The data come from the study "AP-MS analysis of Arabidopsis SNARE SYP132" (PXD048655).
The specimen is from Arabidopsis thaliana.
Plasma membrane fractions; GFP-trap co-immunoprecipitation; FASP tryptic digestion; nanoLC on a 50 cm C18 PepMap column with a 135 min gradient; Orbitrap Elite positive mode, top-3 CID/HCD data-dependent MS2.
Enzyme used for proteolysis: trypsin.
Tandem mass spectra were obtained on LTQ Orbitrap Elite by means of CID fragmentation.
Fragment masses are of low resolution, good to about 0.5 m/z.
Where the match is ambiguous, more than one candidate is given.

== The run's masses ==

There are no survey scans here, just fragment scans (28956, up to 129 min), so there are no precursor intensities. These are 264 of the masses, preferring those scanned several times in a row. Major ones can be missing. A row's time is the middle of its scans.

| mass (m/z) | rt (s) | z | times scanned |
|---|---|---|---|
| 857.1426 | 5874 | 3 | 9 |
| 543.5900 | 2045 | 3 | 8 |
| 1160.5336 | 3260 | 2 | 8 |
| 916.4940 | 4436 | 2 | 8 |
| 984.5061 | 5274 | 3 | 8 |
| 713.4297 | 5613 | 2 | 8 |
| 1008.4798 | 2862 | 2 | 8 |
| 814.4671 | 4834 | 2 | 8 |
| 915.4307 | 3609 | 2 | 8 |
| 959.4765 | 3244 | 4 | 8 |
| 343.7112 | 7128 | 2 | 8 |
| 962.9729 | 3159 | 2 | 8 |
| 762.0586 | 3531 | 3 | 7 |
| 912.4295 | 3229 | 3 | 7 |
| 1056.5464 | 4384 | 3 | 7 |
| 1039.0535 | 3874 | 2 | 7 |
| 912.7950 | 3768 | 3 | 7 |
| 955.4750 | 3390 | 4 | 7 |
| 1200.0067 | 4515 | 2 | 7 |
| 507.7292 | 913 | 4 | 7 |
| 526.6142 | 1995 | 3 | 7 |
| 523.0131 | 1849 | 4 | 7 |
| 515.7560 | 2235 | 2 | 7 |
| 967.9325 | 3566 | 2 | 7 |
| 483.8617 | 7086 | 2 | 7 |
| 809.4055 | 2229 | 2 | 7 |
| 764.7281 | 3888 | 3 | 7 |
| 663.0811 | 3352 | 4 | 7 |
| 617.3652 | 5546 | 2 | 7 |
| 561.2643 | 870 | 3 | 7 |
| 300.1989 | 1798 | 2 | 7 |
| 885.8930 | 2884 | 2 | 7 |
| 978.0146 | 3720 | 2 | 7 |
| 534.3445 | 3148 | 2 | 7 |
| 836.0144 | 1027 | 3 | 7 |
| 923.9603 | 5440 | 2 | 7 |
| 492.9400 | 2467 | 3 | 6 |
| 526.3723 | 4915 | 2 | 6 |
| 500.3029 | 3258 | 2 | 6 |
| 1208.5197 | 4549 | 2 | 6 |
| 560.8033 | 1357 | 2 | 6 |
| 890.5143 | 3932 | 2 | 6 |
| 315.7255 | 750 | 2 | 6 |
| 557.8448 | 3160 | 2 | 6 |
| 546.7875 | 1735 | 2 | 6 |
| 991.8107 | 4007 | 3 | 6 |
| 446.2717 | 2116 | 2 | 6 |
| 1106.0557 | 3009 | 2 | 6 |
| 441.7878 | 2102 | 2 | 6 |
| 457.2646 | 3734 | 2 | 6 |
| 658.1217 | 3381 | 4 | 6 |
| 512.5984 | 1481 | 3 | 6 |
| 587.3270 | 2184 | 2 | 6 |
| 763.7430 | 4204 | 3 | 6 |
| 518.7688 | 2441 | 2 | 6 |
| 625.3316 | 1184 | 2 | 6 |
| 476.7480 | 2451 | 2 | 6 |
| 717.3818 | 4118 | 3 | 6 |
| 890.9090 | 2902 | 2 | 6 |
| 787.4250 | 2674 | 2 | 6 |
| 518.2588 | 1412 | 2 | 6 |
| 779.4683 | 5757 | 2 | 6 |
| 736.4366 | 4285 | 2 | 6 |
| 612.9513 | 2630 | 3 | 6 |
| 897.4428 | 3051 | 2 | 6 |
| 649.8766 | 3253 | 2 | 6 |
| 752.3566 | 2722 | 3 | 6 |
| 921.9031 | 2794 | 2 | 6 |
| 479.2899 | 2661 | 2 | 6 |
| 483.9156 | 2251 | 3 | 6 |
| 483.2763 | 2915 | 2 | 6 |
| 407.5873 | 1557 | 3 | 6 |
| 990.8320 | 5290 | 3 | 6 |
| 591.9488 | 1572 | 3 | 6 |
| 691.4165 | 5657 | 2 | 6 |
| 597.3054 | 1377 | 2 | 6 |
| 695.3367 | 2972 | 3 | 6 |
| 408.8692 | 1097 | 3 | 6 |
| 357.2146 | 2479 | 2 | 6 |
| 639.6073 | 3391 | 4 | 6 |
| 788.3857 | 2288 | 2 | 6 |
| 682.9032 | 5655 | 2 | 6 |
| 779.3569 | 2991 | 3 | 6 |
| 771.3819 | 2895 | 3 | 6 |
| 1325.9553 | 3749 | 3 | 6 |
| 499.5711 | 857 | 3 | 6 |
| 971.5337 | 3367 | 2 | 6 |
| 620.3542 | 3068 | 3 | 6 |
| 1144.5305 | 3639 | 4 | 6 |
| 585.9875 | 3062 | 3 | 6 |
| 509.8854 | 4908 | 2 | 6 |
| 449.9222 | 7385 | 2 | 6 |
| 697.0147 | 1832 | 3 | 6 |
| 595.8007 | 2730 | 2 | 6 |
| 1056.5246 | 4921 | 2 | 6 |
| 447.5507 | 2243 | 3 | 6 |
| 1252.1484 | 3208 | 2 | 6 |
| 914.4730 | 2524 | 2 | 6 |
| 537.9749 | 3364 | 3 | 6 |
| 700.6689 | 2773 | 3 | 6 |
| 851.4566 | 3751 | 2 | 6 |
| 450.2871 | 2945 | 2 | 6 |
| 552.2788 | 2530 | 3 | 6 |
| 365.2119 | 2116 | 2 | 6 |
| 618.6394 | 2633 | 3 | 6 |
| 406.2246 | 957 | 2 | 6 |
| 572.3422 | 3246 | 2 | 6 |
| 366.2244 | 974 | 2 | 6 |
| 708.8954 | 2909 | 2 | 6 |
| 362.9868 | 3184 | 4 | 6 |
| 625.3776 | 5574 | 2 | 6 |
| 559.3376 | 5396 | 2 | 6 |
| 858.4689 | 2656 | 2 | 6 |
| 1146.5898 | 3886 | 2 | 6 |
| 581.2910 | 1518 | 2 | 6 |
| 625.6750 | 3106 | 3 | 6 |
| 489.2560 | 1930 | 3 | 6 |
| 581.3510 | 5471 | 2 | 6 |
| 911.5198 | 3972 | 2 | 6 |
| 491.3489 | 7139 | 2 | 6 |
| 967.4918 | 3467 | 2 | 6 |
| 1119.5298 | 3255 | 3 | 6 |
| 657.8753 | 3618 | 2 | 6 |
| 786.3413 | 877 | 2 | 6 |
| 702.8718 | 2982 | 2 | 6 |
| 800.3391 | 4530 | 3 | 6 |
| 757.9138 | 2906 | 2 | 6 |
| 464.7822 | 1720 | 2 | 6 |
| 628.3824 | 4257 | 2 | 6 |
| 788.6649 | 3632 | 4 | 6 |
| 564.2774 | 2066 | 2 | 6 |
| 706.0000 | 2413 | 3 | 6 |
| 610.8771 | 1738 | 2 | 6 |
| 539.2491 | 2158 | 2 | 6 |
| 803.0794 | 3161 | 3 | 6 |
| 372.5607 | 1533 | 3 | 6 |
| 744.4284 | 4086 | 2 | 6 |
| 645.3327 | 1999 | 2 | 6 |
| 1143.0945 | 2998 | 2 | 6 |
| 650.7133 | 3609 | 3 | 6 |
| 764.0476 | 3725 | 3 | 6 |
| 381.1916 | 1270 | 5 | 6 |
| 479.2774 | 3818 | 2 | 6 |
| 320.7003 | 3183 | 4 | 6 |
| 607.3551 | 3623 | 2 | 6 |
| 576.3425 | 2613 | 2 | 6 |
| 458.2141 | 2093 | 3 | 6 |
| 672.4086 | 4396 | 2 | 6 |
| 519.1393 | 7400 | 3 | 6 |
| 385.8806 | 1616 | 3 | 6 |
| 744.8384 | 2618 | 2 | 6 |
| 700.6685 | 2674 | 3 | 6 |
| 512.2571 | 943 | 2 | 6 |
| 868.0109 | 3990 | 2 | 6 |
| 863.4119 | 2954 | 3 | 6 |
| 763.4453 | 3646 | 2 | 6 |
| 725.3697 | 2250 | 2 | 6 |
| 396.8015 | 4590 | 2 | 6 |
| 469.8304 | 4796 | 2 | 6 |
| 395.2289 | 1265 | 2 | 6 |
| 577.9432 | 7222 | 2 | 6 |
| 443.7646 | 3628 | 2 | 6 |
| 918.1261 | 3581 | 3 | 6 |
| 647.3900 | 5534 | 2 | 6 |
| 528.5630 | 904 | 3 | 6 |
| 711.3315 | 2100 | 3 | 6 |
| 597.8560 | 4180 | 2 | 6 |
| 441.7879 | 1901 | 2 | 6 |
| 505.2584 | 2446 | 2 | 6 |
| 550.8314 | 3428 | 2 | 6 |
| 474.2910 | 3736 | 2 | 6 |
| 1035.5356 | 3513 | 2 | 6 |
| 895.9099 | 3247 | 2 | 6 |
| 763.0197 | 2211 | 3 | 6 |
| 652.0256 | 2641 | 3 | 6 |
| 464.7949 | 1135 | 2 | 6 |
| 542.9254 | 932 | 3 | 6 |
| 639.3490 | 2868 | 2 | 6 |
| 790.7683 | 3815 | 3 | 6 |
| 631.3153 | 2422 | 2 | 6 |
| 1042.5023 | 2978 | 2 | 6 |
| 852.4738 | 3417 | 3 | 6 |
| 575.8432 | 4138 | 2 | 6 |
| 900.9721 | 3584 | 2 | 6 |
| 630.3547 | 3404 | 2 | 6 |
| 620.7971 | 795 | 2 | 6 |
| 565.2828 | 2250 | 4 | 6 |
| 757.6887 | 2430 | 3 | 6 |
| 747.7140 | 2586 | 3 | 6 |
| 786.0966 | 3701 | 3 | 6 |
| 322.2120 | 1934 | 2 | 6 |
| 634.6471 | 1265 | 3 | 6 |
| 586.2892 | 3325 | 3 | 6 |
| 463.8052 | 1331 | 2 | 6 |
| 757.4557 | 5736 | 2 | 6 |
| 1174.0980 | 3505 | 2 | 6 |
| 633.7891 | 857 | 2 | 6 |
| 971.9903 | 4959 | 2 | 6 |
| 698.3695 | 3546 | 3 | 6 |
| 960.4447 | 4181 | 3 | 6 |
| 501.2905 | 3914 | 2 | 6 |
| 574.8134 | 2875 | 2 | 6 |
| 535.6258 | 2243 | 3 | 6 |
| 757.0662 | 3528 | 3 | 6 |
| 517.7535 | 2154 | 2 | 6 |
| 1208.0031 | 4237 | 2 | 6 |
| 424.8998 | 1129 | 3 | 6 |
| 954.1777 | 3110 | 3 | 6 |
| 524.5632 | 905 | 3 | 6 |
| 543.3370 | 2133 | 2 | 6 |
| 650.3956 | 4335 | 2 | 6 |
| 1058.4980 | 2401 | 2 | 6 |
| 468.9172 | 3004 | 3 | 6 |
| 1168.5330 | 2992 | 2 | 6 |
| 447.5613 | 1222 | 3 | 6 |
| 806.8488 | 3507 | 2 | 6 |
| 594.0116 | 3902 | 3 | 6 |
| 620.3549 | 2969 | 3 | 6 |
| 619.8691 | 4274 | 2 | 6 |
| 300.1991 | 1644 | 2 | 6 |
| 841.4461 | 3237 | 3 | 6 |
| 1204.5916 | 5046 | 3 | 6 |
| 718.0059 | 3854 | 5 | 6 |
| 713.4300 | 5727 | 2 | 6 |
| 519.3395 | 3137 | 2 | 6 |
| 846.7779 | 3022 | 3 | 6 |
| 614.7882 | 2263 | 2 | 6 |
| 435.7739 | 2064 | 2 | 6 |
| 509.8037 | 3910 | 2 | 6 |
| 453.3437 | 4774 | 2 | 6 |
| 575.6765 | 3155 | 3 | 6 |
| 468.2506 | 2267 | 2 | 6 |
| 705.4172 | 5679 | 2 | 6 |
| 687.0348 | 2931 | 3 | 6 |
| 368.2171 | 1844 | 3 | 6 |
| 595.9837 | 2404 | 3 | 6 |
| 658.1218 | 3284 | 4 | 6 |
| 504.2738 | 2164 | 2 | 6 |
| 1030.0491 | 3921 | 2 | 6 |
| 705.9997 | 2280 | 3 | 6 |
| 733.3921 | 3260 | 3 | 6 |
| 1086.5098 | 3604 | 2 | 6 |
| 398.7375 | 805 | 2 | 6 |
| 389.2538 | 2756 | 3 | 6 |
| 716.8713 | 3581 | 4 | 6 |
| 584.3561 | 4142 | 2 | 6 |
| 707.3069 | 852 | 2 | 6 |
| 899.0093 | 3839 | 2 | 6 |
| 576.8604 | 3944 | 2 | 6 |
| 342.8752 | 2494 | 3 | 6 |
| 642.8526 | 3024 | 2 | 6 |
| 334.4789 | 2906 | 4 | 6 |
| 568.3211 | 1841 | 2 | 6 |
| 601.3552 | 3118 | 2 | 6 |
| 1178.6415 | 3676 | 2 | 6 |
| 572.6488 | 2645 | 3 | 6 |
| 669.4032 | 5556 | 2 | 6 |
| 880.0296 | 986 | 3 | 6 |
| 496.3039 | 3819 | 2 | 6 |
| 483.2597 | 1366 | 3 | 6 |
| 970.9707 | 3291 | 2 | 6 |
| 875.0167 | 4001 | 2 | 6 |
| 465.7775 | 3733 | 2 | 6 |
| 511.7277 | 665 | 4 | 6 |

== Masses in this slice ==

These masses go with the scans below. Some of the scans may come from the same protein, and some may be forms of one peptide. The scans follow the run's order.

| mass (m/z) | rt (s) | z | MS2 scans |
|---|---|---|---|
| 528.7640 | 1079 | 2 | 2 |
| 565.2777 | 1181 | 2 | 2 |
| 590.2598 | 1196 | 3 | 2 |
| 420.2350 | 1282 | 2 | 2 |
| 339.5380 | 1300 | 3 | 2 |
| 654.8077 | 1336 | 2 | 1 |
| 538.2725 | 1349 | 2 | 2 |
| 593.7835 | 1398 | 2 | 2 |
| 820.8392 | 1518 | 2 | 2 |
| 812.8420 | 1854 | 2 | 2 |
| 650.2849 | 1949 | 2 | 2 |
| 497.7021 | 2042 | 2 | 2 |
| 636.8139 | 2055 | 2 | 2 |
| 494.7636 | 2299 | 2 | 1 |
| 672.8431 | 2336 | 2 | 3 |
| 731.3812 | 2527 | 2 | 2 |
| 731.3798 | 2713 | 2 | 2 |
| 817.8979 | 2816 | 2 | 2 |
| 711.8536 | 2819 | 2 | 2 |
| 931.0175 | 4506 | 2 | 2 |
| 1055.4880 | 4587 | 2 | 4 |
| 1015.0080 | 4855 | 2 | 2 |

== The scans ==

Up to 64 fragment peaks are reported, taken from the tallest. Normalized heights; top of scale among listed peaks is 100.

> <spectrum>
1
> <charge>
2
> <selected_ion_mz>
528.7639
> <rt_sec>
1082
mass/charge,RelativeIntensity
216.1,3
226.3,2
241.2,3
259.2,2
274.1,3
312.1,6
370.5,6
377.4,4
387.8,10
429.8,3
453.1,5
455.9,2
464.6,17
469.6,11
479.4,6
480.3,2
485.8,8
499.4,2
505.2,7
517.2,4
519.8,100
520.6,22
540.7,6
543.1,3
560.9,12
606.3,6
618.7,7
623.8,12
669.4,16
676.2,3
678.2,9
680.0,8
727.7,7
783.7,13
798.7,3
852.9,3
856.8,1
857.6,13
Top hit: EEEEAPKPK (high, 99%)
Labelled peaks:
| m/z | ion |
|---|---|
| 669.4 | y(6) |
| 464.6 | y(8)++ |
| 259.2 | b(2) |
| 517.2 | b(4) |
| 241.2 | b(2)-H2O |
| 519.8 | precursor-H2O++ |

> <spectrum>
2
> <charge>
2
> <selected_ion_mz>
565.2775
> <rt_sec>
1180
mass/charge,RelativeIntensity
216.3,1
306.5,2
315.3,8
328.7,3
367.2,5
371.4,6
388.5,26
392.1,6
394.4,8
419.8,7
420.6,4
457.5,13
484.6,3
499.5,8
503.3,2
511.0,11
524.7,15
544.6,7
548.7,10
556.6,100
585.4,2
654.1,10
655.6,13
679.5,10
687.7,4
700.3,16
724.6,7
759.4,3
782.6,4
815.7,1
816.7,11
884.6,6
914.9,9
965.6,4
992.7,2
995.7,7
Top hit: GGTVDDTHTVK (high, 99%)
Labelled peaks:
| m/z | ion |
|---|---|
| 484.6 | y(4) |
| 700.3 | y(6) |
| 216.3 | b(3) |
| 315.3 | b(4) |
| 884.6 | b(9) |
| 499.5 | y(9)-H2O++ |
| 965.6 | b(10)-H2O |
| 556.6 | precursor-H2O++ |

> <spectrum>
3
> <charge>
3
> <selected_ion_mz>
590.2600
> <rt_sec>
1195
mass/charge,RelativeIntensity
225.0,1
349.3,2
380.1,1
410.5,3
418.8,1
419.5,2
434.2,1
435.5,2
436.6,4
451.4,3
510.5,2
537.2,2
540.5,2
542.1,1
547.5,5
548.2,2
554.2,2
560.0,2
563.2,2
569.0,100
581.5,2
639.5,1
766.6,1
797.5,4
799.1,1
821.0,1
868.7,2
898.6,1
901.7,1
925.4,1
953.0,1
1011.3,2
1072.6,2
Top hit: (-17.03)-QLREETGAGM(+15.99)M(+15.99)DC(+57.02)KK (fairly high, 90%)
Labelled peaks:
| m/z | ion |
|---|---|
| 435.5 | y(3) |
| 451.4 | y(7)++ |
| 797.5 | b(7) |
| 547.5 | y(14)-H2O+++ |

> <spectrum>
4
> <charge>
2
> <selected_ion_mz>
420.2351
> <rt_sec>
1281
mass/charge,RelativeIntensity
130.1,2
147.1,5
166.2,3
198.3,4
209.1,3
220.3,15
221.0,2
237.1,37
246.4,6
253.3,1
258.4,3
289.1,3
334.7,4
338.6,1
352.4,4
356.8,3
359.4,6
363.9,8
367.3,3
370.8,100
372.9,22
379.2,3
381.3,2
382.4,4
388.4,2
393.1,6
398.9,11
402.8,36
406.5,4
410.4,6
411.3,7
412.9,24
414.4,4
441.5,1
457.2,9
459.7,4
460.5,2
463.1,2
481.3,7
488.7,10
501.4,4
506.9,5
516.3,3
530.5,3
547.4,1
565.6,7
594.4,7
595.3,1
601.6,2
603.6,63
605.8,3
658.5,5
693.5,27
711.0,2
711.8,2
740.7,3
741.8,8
Top hit: VHDELVK (high, 99%)
Labelled peaks:
| m/z | ion |
|---|---|
| 147.1 | y(1) |
| 246.4 | y(2) |
| 359.4 | y(3) |
| 488.7 | y(4) |
| 603.6 | y(5) |
| 370.8 | y(6)++ |
| 237.1 | b(2) |
| 352.4 | b(3) |
| 481.3 | b(4) |
| 594.4 | b(5) |
| 693.5 | b(6) |
| 220.3 | b(2)-NH3 |
| 595.3 | b(5) isotope |

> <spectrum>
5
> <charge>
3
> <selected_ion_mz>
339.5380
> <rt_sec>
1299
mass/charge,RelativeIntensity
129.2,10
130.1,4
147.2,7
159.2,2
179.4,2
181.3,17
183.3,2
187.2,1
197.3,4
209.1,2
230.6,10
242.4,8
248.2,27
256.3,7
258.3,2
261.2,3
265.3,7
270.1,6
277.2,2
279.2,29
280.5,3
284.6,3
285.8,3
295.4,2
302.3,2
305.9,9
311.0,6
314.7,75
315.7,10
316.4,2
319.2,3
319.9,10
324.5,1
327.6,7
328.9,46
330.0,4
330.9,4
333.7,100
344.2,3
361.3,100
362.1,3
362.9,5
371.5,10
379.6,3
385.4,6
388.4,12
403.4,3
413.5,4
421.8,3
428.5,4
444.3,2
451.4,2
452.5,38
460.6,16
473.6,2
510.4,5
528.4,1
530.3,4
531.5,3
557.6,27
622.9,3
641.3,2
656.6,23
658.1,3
Top hit: LKGEEVLTK (high, 99%)
Labelled peaks:
| m/z | ion |
|---|---|
| 147.2 | y(1) |
| 248.2 | y(2) |
| 361.3 | y(3) |
| 181.3 | y(3)++ |
| 460.6 | y(4) |
| 295.4 | y(5)++ |
| 388.4 | y(7)++ |
| 452.5 | y(8)++ |
| 242.4 | b(2) |
| 428.5 | b(4) |
| 557.6 | b(5) |
| 279.2 | b(5)++ |
| 656.6 | b(6) |
| 328.9 | b(6)++ |
| 129.2 | y(1)-H2O |
| 319.9 | b(6)-H2O++ |
| 333.7 | precursor-H2O+++ |

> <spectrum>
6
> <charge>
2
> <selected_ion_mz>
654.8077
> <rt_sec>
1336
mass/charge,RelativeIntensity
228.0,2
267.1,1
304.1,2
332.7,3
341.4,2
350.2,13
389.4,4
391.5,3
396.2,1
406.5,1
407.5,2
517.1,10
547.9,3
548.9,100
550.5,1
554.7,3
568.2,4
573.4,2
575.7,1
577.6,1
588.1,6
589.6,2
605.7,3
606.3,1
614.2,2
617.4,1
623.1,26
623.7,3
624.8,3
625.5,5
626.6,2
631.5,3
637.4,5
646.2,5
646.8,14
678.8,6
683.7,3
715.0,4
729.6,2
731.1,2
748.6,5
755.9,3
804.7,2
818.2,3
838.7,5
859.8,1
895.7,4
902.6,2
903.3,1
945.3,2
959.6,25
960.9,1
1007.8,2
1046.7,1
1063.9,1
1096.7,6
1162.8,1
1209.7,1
Top hit: VLHGM(+15.99)EGYC(+57.02)VK (high, 99%)
Labelled peaks:
| m/z | ion |
|---|---|
| 959.6 | y(8) |
| 1096.7 | y(9) |
| 548.9 | y(9)++ |
| 605.7 | y(10)++ |
| 350.2 | b(3) |
| 683.7 | b(6) |
| 646.2 | precursor-H2O++ |

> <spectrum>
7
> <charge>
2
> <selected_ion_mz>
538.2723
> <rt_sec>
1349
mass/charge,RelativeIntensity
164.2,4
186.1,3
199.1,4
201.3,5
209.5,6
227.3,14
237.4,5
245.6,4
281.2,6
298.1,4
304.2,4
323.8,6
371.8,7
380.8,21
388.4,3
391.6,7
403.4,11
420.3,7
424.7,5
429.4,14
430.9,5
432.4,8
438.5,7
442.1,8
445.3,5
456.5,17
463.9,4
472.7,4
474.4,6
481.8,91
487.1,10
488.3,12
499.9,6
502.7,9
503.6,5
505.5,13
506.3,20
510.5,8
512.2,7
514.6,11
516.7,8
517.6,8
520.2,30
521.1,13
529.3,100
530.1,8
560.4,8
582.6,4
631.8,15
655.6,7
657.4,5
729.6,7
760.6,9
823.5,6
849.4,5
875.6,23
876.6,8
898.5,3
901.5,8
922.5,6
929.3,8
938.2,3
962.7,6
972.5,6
Top hit: ISDEAQKER (high, 99%)
Labelled peaks:
| m/z | ion |
|---|---|
| 304.2 | y(2) |
| 432.4 | y(3) |
| 560.4 | y(4) |
| 760.6 | y(6) |
| 380.8 | y(6)++ |
| 875.6 | y(7) |
| 962.7 | y(8) |
| 481.8 | y(8)++ |
| 201.3 | b(2) |
| 445.3 | b(4) |
| 901.5 | b(8) |
| 429.4 | y(7)-H2O++ |
| 529.3 | precursor-H2O++ |
| 876.6 | y(7) isotope |

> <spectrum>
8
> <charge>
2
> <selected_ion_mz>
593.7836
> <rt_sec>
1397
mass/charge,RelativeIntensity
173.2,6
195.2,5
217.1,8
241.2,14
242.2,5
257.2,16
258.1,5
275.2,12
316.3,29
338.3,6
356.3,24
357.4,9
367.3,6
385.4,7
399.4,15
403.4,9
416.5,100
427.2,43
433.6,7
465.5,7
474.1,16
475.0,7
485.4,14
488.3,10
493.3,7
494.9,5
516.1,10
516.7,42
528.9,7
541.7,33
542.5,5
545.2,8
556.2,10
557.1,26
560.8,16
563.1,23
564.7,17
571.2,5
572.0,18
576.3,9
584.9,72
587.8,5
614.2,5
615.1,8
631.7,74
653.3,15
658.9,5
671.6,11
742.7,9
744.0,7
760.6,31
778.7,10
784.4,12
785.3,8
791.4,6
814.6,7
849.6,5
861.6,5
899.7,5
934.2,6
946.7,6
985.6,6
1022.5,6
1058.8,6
Top hit: (-17.03)-QEDAEDLQKK (high, 99%)
Labelled peaks:
| m/z | ion |
|---|---|
| 275.2 | y(2) |
| 403.4 | y(3) |
| 516.7 | y(4) |
| 631.7 | y(5) |
| 316.3 | y(5)++ |
| 760.6 | y(6) |
| 416.5 | y(7)++ |
| 946.7 | y(8) |
| 474.1 | y(8)++ |
| 241.2 | b(2) |
| 356.3 | b(3) |
| 427.2 | b(4) |
| 556.2 | b(5) |
| 784.4 | b(7) |
| 257.2 | y(2)-H2O |
| 385.4 | y(3)-H2O |
| 814.6 | y(7)-NH3 |
| 338.3 | b(3)-H2O |
| 653.3 | b(6)-H2O |
| 1022.5 | b(9)-H2O |
| 584.9 | precursor-H2O++ |
| 785.3 | b(7) isotope |

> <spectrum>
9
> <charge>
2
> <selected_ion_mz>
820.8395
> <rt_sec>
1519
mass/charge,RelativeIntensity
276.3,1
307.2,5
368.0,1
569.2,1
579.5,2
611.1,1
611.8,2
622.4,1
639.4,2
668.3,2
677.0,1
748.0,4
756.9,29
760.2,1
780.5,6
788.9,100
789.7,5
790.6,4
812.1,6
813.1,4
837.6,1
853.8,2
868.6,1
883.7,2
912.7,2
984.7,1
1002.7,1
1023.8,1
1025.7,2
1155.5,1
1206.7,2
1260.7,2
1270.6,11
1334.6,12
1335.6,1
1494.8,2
Top hit: (-17.03)-QLREETGAGM(+15.99)M(+15.99)DC(+57.02)K (fairly high, 90%)
Labelled peaks:
| m/z | ion |
|---|---|
| 307.2 | y(2) |
| 1334.6 | b(12) |
| 748.0 | b(13)++ |
| 780.5 | b(7)-NH3 |
| 812.1 | precursor-H2O++ |
| 1335.6 | b(12) isotope |

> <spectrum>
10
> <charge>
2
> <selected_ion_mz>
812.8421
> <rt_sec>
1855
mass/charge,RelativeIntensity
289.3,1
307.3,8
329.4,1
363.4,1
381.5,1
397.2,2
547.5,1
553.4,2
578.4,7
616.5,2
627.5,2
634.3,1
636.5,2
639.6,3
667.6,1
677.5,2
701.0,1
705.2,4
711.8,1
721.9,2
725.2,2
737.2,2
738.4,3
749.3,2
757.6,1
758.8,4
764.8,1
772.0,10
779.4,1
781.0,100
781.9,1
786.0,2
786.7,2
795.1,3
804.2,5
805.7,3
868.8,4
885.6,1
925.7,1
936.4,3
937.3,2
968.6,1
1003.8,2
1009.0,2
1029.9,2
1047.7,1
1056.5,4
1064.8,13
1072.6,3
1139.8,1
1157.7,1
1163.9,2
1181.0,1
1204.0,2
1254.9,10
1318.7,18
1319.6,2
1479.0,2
Top hit: (-17.03)-QLREETGAGM(+15.99)MDC(+57.02)K (medium, 80%); (-17.03)-QLREETGAGMM(+15.99)DC(+57.02)K (very low, 20%)
Labelled peaks under the best match:
| m/z | ion |
|---|---|
| 307.3 | y(2) |
| 639.6 | b(5) |
| 868.8 | b(8) |
| 1072.6 | b(10) |
| 1318.7 | b(12) |
| 804.2 | precursor-H2O++ |
| 1319.6 | b(12) isotope |

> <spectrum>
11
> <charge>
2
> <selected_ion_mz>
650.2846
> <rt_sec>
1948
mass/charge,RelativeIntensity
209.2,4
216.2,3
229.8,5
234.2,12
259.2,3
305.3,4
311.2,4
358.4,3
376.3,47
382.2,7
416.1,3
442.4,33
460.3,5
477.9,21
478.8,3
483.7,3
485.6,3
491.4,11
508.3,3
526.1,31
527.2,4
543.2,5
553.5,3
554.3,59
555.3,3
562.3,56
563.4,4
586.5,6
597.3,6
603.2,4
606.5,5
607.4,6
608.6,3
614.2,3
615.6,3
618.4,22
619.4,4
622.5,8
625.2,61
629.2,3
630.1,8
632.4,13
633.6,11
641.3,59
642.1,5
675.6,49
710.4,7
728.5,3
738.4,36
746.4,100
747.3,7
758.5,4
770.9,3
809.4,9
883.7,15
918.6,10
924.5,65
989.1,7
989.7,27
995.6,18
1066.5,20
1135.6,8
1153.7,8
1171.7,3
Top hit: C(+39.99)SDAHAIADAASK (medium, 65%)
Labelled peaks:
| m/z | ion |
|---|---|
| 234.2 | y(2) |
| 305.3 | y(3) |
| 376.3 | y(4) |
| 491.4 | y(5) |
| 562.3 | y(6) |
| 675.6 | y(7) |
| 746.4 | y(8) |
| 883.7 | y(9) |
| 442.4 | y(9)++ |
| 477.9 | y(10)++ |
| 554.3 | b(5) |
| 625.2 | b(6) |
| 738.4 | b(7) |
| 809.4 | b(8) |
| 924.5 | b(9) |
| 995.6 | b(10) |
| 1066.5 | b(11) |
| 1153.7 | b(12) |
| 216.2 | y(2)-H2O |
| 358.4 | y(4)-H2O |
| 728.5 | y(8)-H2O |
| 607.4 | b(6)-H2O |
| 1135.6 | b(12)-H2O |
| 597.3 | a(6) |
| 710.4 | a(7) |
| 641.3 | precursor-H2O++ |
| 555.3 | b(5) isotope |
| 563.4 | y(6) isotope |
| 747.3 | y(8) isotope |

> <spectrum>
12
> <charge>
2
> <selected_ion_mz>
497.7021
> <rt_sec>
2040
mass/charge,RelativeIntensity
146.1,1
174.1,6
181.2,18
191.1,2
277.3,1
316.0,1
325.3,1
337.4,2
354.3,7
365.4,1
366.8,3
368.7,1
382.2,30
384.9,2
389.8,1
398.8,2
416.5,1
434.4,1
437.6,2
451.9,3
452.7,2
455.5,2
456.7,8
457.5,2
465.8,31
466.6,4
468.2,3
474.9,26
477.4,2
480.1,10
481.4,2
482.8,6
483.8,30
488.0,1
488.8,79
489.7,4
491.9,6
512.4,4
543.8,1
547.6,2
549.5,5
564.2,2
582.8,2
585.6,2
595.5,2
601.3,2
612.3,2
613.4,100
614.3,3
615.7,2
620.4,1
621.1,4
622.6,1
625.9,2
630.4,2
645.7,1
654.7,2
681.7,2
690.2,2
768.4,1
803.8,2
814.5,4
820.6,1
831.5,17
Top hit: not identified

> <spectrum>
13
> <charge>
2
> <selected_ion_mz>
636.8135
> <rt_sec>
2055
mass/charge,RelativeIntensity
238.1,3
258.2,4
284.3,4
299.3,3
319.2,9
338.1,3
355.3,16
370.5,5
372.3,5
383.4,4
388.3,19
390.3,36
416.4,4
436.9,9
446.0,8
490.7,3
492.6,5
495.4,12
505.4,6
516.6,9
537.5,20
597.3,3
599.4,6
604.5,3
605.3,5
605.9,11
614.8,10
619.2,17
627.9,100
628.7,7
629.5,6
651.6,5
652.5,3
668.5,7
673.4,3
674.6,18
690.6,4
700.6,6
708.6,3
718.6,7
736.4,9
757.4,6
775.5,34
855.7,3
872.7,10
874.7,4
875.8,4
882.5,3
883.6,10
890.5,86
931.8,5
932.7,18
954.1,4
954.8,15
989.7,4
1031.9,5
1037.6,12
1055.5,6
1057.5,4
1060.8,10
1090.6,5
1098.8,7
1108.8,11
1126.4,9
Top hit: (-17.03)-QTAVDTHFATAK (high, 99%)
Labelled peaks:
| m/z | ion |
|---|---|
| 319.2 | y(3) |
| 390.3 | y(4) |
| 537.5 | y(5) |
| 674.6 | y(6) |
| 775.5 | y(7) |
| 388.3 | y(7)++ |
| 890.5 | y(8) |
| 446.0 | y(8)++ |
| 989.7 | y(9) |
| 495.4 | y(9)++ |
| 1060.8 | y(10) |
| 284.3 | b(3) |
| 383.4 | b(4) |
| 599.4 | b(6) |
| 736.4 | b(7) |
| 883.6 | b(8) |
| 1055.5 | b(10) |
| 1126.4 | b(11) |
| 372.3 | y(4)-H2O |
| 757.4 | y(7)-H2O |
| 436.9 | y(8)-H2O++ |
| 1037.6 | b(10)-H2O |
| 1108.8 | b(11)-H2O |
| 355.3 | a(4) |
| 627.9 | precursor-H2O++ |

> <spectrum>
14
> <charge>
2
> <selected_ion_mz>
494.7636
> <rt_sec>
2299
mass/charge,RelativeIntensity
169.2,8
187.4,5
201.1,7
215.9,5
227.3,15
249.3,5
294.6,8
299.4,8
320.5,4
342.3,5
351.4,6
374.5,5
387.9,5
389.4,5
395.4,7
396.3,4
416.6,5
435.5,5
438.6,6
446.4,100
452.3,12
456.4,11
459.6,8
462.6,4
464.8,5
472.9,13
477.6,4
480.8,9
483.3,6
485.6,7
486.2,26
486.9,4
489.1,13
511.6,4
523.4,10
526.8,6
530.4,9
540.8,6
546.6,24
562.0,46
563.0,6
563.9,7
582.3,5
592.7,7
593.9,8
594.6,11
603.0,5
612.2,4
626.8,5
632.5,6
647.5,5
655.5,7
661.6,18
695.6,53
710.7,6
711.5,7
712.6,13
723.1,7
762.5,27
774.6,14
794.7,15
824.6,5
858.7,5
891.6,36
Top hit: PPVTAQYGR (high, 98%)
Labelled peaks:
| m/z | ion |
|---|---|
| 523.4 | y(4) |
| 695.6 | y(6) |
| 794.7 | y(7) |
| 891.6 | y(8) |
| 446.4 | y(8)++ |
| 294.6 | b(3) |
| 594.6 | y(5) or b(6) |
| 486.2 | precursor-H2O++ |

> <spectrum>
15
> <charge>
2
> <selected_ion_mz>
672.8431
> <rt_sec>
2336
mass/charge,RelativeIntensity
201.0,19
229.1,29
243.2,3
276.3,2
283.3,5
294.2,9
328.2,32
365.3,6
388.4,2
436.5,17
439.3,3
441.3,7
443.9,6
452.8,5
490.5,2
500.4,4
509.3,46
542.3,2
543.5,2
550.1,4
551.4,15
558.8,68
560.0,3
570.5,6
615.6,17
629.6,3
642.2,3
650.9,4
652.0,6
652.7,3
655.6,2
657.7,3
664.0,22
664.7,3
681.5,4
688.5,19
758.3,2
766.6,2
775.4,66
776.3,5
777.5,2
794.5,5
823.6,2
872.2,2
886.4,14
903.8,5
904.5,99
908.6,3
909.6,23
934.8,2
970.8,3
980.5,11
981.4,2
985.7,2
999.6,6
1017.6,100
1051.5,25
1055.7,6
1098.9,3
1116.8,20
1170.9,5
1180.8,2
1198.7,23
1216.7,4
Top hit: DLVIESHDAAFK (high, 99%)
Labelled peaks:
| m/z | ion |
|---|---|
| 294.2 | y(2) |
| 365.3 | y(3) |
| 436.5 | y(4) |
| 551.4 | y(5) |
| 688.5 | y(6) |
| 775.4 | y(7) |
| 904.5 | y(8) |
| 452.8 | y(8)++ |
| 1017.6 | y(9) |
| 509.3 | y(9)++ |
| 1116.8 | y(10) |
| 558.8 | y(10)++ |
| 615.6 | y(11)++ |
| 229.1 | b(2) |
| 328.2 | b(3) |
| 441.3 | b(4) |
| 570.5 | b(5) |
| 794.5 | b(7) |
| 909.6 | b(8) |
| 980.5 | b(9) |
| 1051.5 | b(10) |
| 1198.7 | b(11) |
| 276.3 | y(2)-H2O |
| 886.4 | y(8)-H2O |
| 999.6 | y(9)-H2O |
| 1180.8 | b(11)-H2O |
| 201.0 | a(2) |
| 542.3 | a(5) |
| 664.0 | precursor-H2O++ |
| 981.4 | b(9) isotope |

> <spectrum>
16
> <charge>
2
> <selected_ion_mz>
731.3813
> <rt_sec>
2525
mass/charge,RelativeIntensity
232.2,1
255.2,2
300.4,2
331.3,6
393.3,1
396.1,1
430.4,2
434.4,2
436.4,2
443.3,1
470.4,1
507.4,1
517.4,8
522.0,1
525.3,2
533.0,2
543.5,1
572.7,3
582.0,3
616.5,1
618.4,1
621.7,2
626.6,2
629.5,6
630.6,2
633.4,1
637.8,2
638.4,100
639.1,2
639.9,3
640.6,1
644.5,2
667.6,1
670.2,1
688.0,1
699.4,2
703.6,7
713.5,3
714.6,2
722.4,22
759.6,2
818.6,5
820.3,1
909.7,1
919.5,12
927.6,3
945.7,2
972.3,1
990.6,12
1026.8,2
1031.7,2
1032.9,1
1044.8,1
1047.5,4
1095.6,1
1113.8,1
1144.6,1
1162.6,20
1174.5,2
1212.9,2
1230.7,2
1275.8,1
Top hit: SVLN(+0.98)GATDSVSVVGR (high, 98%)
Labelled peaks:
| m/z | ion |
|---|---|
| 331.3 | y(3) |
| 517.4 | y(5) |
| 703.6 | y(7) |
| 919.5 | y(9) |
| 990.6 | y(10) |
| 1047.5 | y(11) |
| 1162.6 | y(12) |
| 582.0 | y(12)++ |
| 638.4 | y(13)++ |
| 644.5 | b(7) |
| 629.5 | y(13)-H2O++ |
| 525.3 | b(6)-H2O |
| 927.6 | b(10)-H2O |
| 722.4 | precursor-H2O++ |

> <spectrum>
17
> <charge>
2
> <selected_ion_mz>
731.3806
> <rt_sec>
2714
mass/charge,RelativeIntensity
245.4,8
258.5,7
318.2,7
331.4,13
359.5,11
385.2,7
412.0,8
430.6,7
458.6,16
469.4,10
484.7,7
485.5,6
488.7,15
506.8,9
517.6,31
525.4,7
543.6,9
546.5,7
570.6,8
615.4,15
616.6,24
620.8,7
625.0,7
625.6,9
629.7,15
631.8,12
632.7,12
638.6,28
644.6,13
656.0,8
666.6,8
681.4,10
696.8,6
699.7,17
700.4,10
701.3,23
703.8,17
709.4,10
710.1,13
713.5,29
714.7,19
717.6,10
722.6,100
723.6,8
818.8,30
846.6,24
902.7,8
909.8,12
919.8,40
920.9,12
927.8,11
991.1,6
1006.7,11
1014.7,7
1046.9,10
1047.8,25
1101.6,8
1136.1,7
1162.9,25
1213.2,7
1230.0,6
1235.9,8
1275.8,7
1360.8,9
The same precursor as scan 16, but 3 min later. Shared peaks include scan 16's b(7), y(3), y(5), y(7), y(9), y(11), y(12) and y(13)++.
Top hit: SVLN(+0.98)GATDSVSVVGR (high, 98%)
Labelled peaks:
| m/z | ion |
|---|---|
| 331.4 | y(3) |
| 430.6 | y(4) |
| 517.6 | y(5) |
| 616.6 | y(6) |
| 703.8 | y(7) |
| 818.8 | y(8) |
| 919.8 | y(9) |
| 1047.8 | y(11) |
| 1162.9 | y(12) |
| 1275.8 | y(13) |
| 638.6 | y(13)++ |
| 543.6 | b(6) |
| 644.6 | b(7) |
| 846.6 | b(9) |
| 902.7 | y(9)-NH3 |
| 629.7 | y(13)-H2O++ |
| 525.4 | b(6)-H2O |
| 927.8 | b(10)-H2O |
| 1014.7 | b(11)-H2O |
| 722.6 | precursor-H2O++ |
| 920.9 | y(9) isotope |

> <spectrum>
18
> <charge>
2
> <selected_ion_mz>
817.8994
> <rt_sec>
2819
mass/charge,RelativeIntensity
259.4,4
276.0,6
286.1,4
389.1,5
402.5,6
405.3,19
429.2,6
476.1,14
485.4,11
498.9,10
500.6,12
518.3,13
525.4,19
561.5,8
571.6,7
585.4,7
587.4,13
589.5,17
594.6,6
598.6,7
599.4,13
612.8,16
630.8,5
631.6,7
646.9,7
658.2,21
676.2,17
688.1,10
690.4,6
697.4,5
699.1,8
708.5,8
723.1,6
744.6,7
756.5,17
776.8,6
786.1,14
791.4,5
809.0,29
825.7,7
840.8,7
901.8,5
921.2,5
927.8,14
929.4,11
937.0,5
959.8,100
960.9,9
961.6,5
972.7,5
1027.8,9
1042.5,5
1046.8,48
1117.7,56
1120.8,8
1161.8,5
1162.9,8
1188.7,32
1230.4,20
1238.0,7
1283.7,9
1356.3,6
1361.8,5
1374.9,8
Top hit: LM(+15.99)ADAASPAC(+57.02)ILETR (high, 99%)
Labelled peaks:
| m/z | ion |
|---|---|
| 405.3 | y(3) |
| 631.6 | y(5) |
| 791.4 | y(6) |
| 959.8 | y(8) |
| 1046.8 | y(9) |
| 1117.7 | y(10) |
| 1188.7 | y(11) |
| 1374.9 | y(13) |
| 688.1 | y(13)++ |
| 589.5 | b(6) |
| 676.2 | b(7) |
| 259.4 | y(2)-NH3 |
| 429.2 | b(4)-H2O |
| 561.5 | a(6) |
| 518.3 | b(5) or y(4) |
| 809.0 | precursor-H2O++ |
| 960.9 | y(8) isotope |

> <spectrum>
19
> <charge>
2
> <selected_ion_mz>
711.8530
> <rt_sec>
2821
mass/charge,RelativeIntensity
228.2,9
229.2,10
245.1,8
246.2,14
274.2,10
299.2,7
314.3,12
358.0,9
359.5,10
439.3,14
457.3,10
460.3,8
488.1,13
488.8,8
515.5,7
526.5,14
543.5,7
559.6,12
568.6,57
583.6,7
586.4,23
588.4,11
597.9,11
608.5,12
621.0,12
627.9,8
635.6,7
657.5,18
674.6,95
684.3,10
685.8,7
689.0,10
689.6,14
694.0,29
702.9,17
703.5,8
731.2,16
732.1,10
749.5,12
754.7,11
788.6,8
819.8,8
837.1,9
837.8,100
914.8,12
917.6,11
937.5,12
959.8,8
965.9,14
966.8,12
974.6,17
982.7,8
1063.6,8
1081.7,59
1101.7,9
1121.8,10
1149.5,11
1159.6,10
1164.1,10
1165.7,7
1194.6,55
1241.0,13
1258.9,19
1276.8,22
Top hit: EVIDEYGEELVK (high, 99%)
Labelled peaks:
| m/z | ion |
|---|---|
| 246.2 | y(2) |
| 359.5 | y(3) |
| 674.6 | y(6) |
| 837.8 | y(7) |
| 1081.7 | y(9) |
| 1194.6 | y(10) |
| 597.9 | y(10)++ |
| 229.2 | b(2) |
| 457.3 | b(4) |
| 586.4 | b(5) |
| 749.5 | b(6) |
| 1276.8 | b(11) |
| 657.5 | y(6)-NH3 |
| 1063.6 | y(9)-H2O |
| 439.3 | b(4)-H2O |
| 568.6 | b(5)-H2O |
| 788.6 | b(7)-H2O |
| 917.6 | b(8)-H2O |
| 1159.6 | b(10)-H2O |
| 314.3 | a(3) |
| 702.9 | precursor-H2O++ |

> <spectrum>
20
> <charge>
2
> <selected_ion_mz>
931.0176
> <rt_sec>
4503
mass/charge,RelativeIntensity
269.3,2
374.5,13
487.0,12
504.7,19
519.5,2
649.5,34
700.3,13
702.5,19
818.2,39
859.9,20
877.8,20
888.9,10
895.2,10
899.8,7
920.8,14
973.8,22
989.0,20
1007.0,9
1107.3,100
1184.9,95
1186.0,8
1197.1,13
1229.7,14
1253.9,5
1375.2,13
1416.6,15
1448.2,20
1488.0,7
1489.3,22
Top hit: LLFLW(+3.99)PNPSFIDPAVK (low, 40%)
Labelled peaks:
| m/z | ion |
|---|---|
| 973.8 | y(9) |
| 1184.9 | y(11) |
| 1375.2 | y(12) |
| 1488.0 | y(13) |
| 818.2 | y(14)++ |
| 374.5 | b(3) |
| 888.9 | b(7) |
| 1448.2 | b(12) |
| 649.5 | a(5) |
| 1186.0 | y(11) isotope |

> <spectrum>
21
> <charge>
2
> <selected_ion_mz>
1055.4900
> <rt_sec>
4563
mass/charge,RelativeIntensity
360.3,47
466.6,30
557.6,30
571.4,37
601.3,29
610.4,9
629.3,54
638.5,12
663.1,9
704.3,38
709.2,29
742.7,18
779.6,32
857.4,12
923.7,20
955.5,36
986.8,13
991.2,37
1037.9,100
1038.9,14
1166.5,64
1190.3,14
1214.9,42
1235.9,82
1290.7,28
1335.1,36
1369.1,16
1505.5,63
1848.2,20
Top hit: YTPEDIGNYLSDLYFGSR (fairly high, 90%)
Labelled peaks:
| m/z | ion |
|---|---|
| 466.6 | y(4) |
| 629.3 | y(5) |
| 742.7 | y(6) |
| 857.4 | y(7) |
| 1335.1 | y(11) |
| 923.7 | y(16)++ |
| 1369.1 | b(12) |
| 1235.9 | b(11)-H2O |

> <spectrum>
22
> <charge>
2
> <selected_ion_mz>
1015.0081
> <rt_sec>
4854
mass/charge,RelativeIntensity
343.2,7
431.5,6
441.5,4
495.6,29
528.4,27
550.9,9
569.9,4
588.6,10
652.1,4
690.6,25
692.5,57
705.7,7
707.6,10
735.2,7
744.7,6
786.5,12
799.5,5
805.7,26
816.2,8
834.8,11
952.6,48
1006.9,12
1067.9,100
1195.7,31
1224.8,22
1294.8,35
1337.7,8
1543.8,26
Top hit: DLTEEFVKDFIFPC(+57.02)LR (fairly high, 90%)
Labelled peaks:
| m/z | ion |
|---|---|
| 692.5 | y(5) |
| 805.7 | y(6) |
| 952.6 | y(7) |
| 1067.9 | y(8) |
| 1195.7 | y(9) |
| 1294.8 | y(10) |
| 588.6 | b(5) |
| 834.8 | b(7) |
| 1224.8 | b(10) |
| 1337.7 | b(11) |
| 528.4 | y(4)-NH3 |
| 441.5 | b(4)-H2O |
| 707.6 | a(6) |

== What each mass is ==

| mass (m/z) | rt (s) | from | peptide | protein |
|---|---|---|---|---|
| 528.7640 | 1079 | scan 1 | EEEEAPKPK | At1g57720 (or a close relative) |
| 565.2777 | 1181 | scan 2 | GGTVDDTHTVK | CCT4 |
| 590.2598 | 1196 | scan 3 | (-17.03)-QLREETGAGM(+15.99)M(+15.99)DC(+57.02)KK | PETs |
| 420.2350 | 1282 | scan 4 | VHDELVK | FFC |
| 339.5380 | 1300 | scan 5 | LKGEEVLTK | FFC |
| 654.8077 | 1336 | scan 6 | VLHGM(+15.99)EGYC(+57.02)VK | CCT4 |
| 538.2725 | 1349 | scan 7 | ISDEAQKER | At1g57720 (or a close relative) |
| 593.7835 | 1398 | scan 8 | (-17.03)-QEDAEDLQKK | FFC |
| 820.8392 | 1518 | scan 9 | (-17.03)-QLREETGAGM(+15.99)M(+15.99)DC(+57.02)K | PETs |
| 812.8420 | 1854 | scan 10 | (-17.03)-QLREETGAGM(+15.99)MDC(+57.02)K (site uncertain) | PETs |
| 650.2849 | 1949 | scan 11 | C(+39.99)SDAHAIADAASK (uncertain) | GLDP1, if the peptide is right |
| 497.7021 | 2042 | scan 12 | no label | - |
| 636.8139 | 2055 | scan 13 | (-17.03)-QTAVDTHFATAK | TSA1 |
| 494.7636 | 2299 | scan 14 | PPVTAQYGR | CYP74A |
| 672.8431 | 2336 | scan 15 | DLVIESHDAAFK | CYP74A |
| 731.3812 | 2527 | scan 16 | SVLN(+0.98)GATDSVSVVGR | HISN1B |
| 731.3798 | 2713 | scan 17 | SVLN(+0.98)GATDSVSVVGR | HISN1B |
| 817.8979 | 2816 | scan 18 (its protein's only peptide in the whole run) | LM(+15.99)ADAASPAC(+57.02)ILETR | QPT (rests on one peptide) |
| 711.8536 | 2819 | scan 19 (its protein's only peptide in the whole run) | EVIDEYGEELVK | JOX2 (rests on one peptide) |
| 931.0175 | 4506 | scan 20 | LLFLW(+3.99)PNPSFIDPAVK (only a guess) | hypothetical protein (A0A384KMG1), if the peptide is right |
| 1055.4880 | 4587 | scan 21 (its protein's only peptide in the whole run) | YTPEDIGNYLSDLYFGSR | Exocyst subunit Exo70 family protein (A0A7G2FNS0) (rests on one peptide) |
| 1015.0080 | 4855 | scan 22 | DLTEEFVKDFIFPC(+57.02)LR | At4g24830 |

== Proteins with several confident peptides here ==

- Scans 1 and 7: 2 peptides of Probable elongation factor 1-gamma 2 (At1g57720, Q9FVT2). These scans cover residues 244-252 and 382-390 of its 413 residues. Each could also come from a close relative.
- Scans 2 and 6: 2 peptides of T-complex protein 1 subunit delta (CCT4, Q9LV21). These scans cover residues 211-221 and 439-449 of its 536 residues.
- Scans 3, 9 and 10: 2 peptides of Polyprotein of EF-Ts, chloroplastic (PETs, Q9SZD6). These scans cover residues 526-539 and 764-778 of its 953 residues.
- Scans 4, 5 and 8: 3 peptides of Signal recognition particle subunit SRP54, chloroplastic (FFC, P37107). These scans cover residues 92-100, 154-160 and 388-397 of its 564 residues.
- Scans 14 and 15: 2 peptides of Allene oxide synthase, chloroplastic (CYP74A, Q96242). These scans cover residues 386-394 and 398-409 of its 518 residues.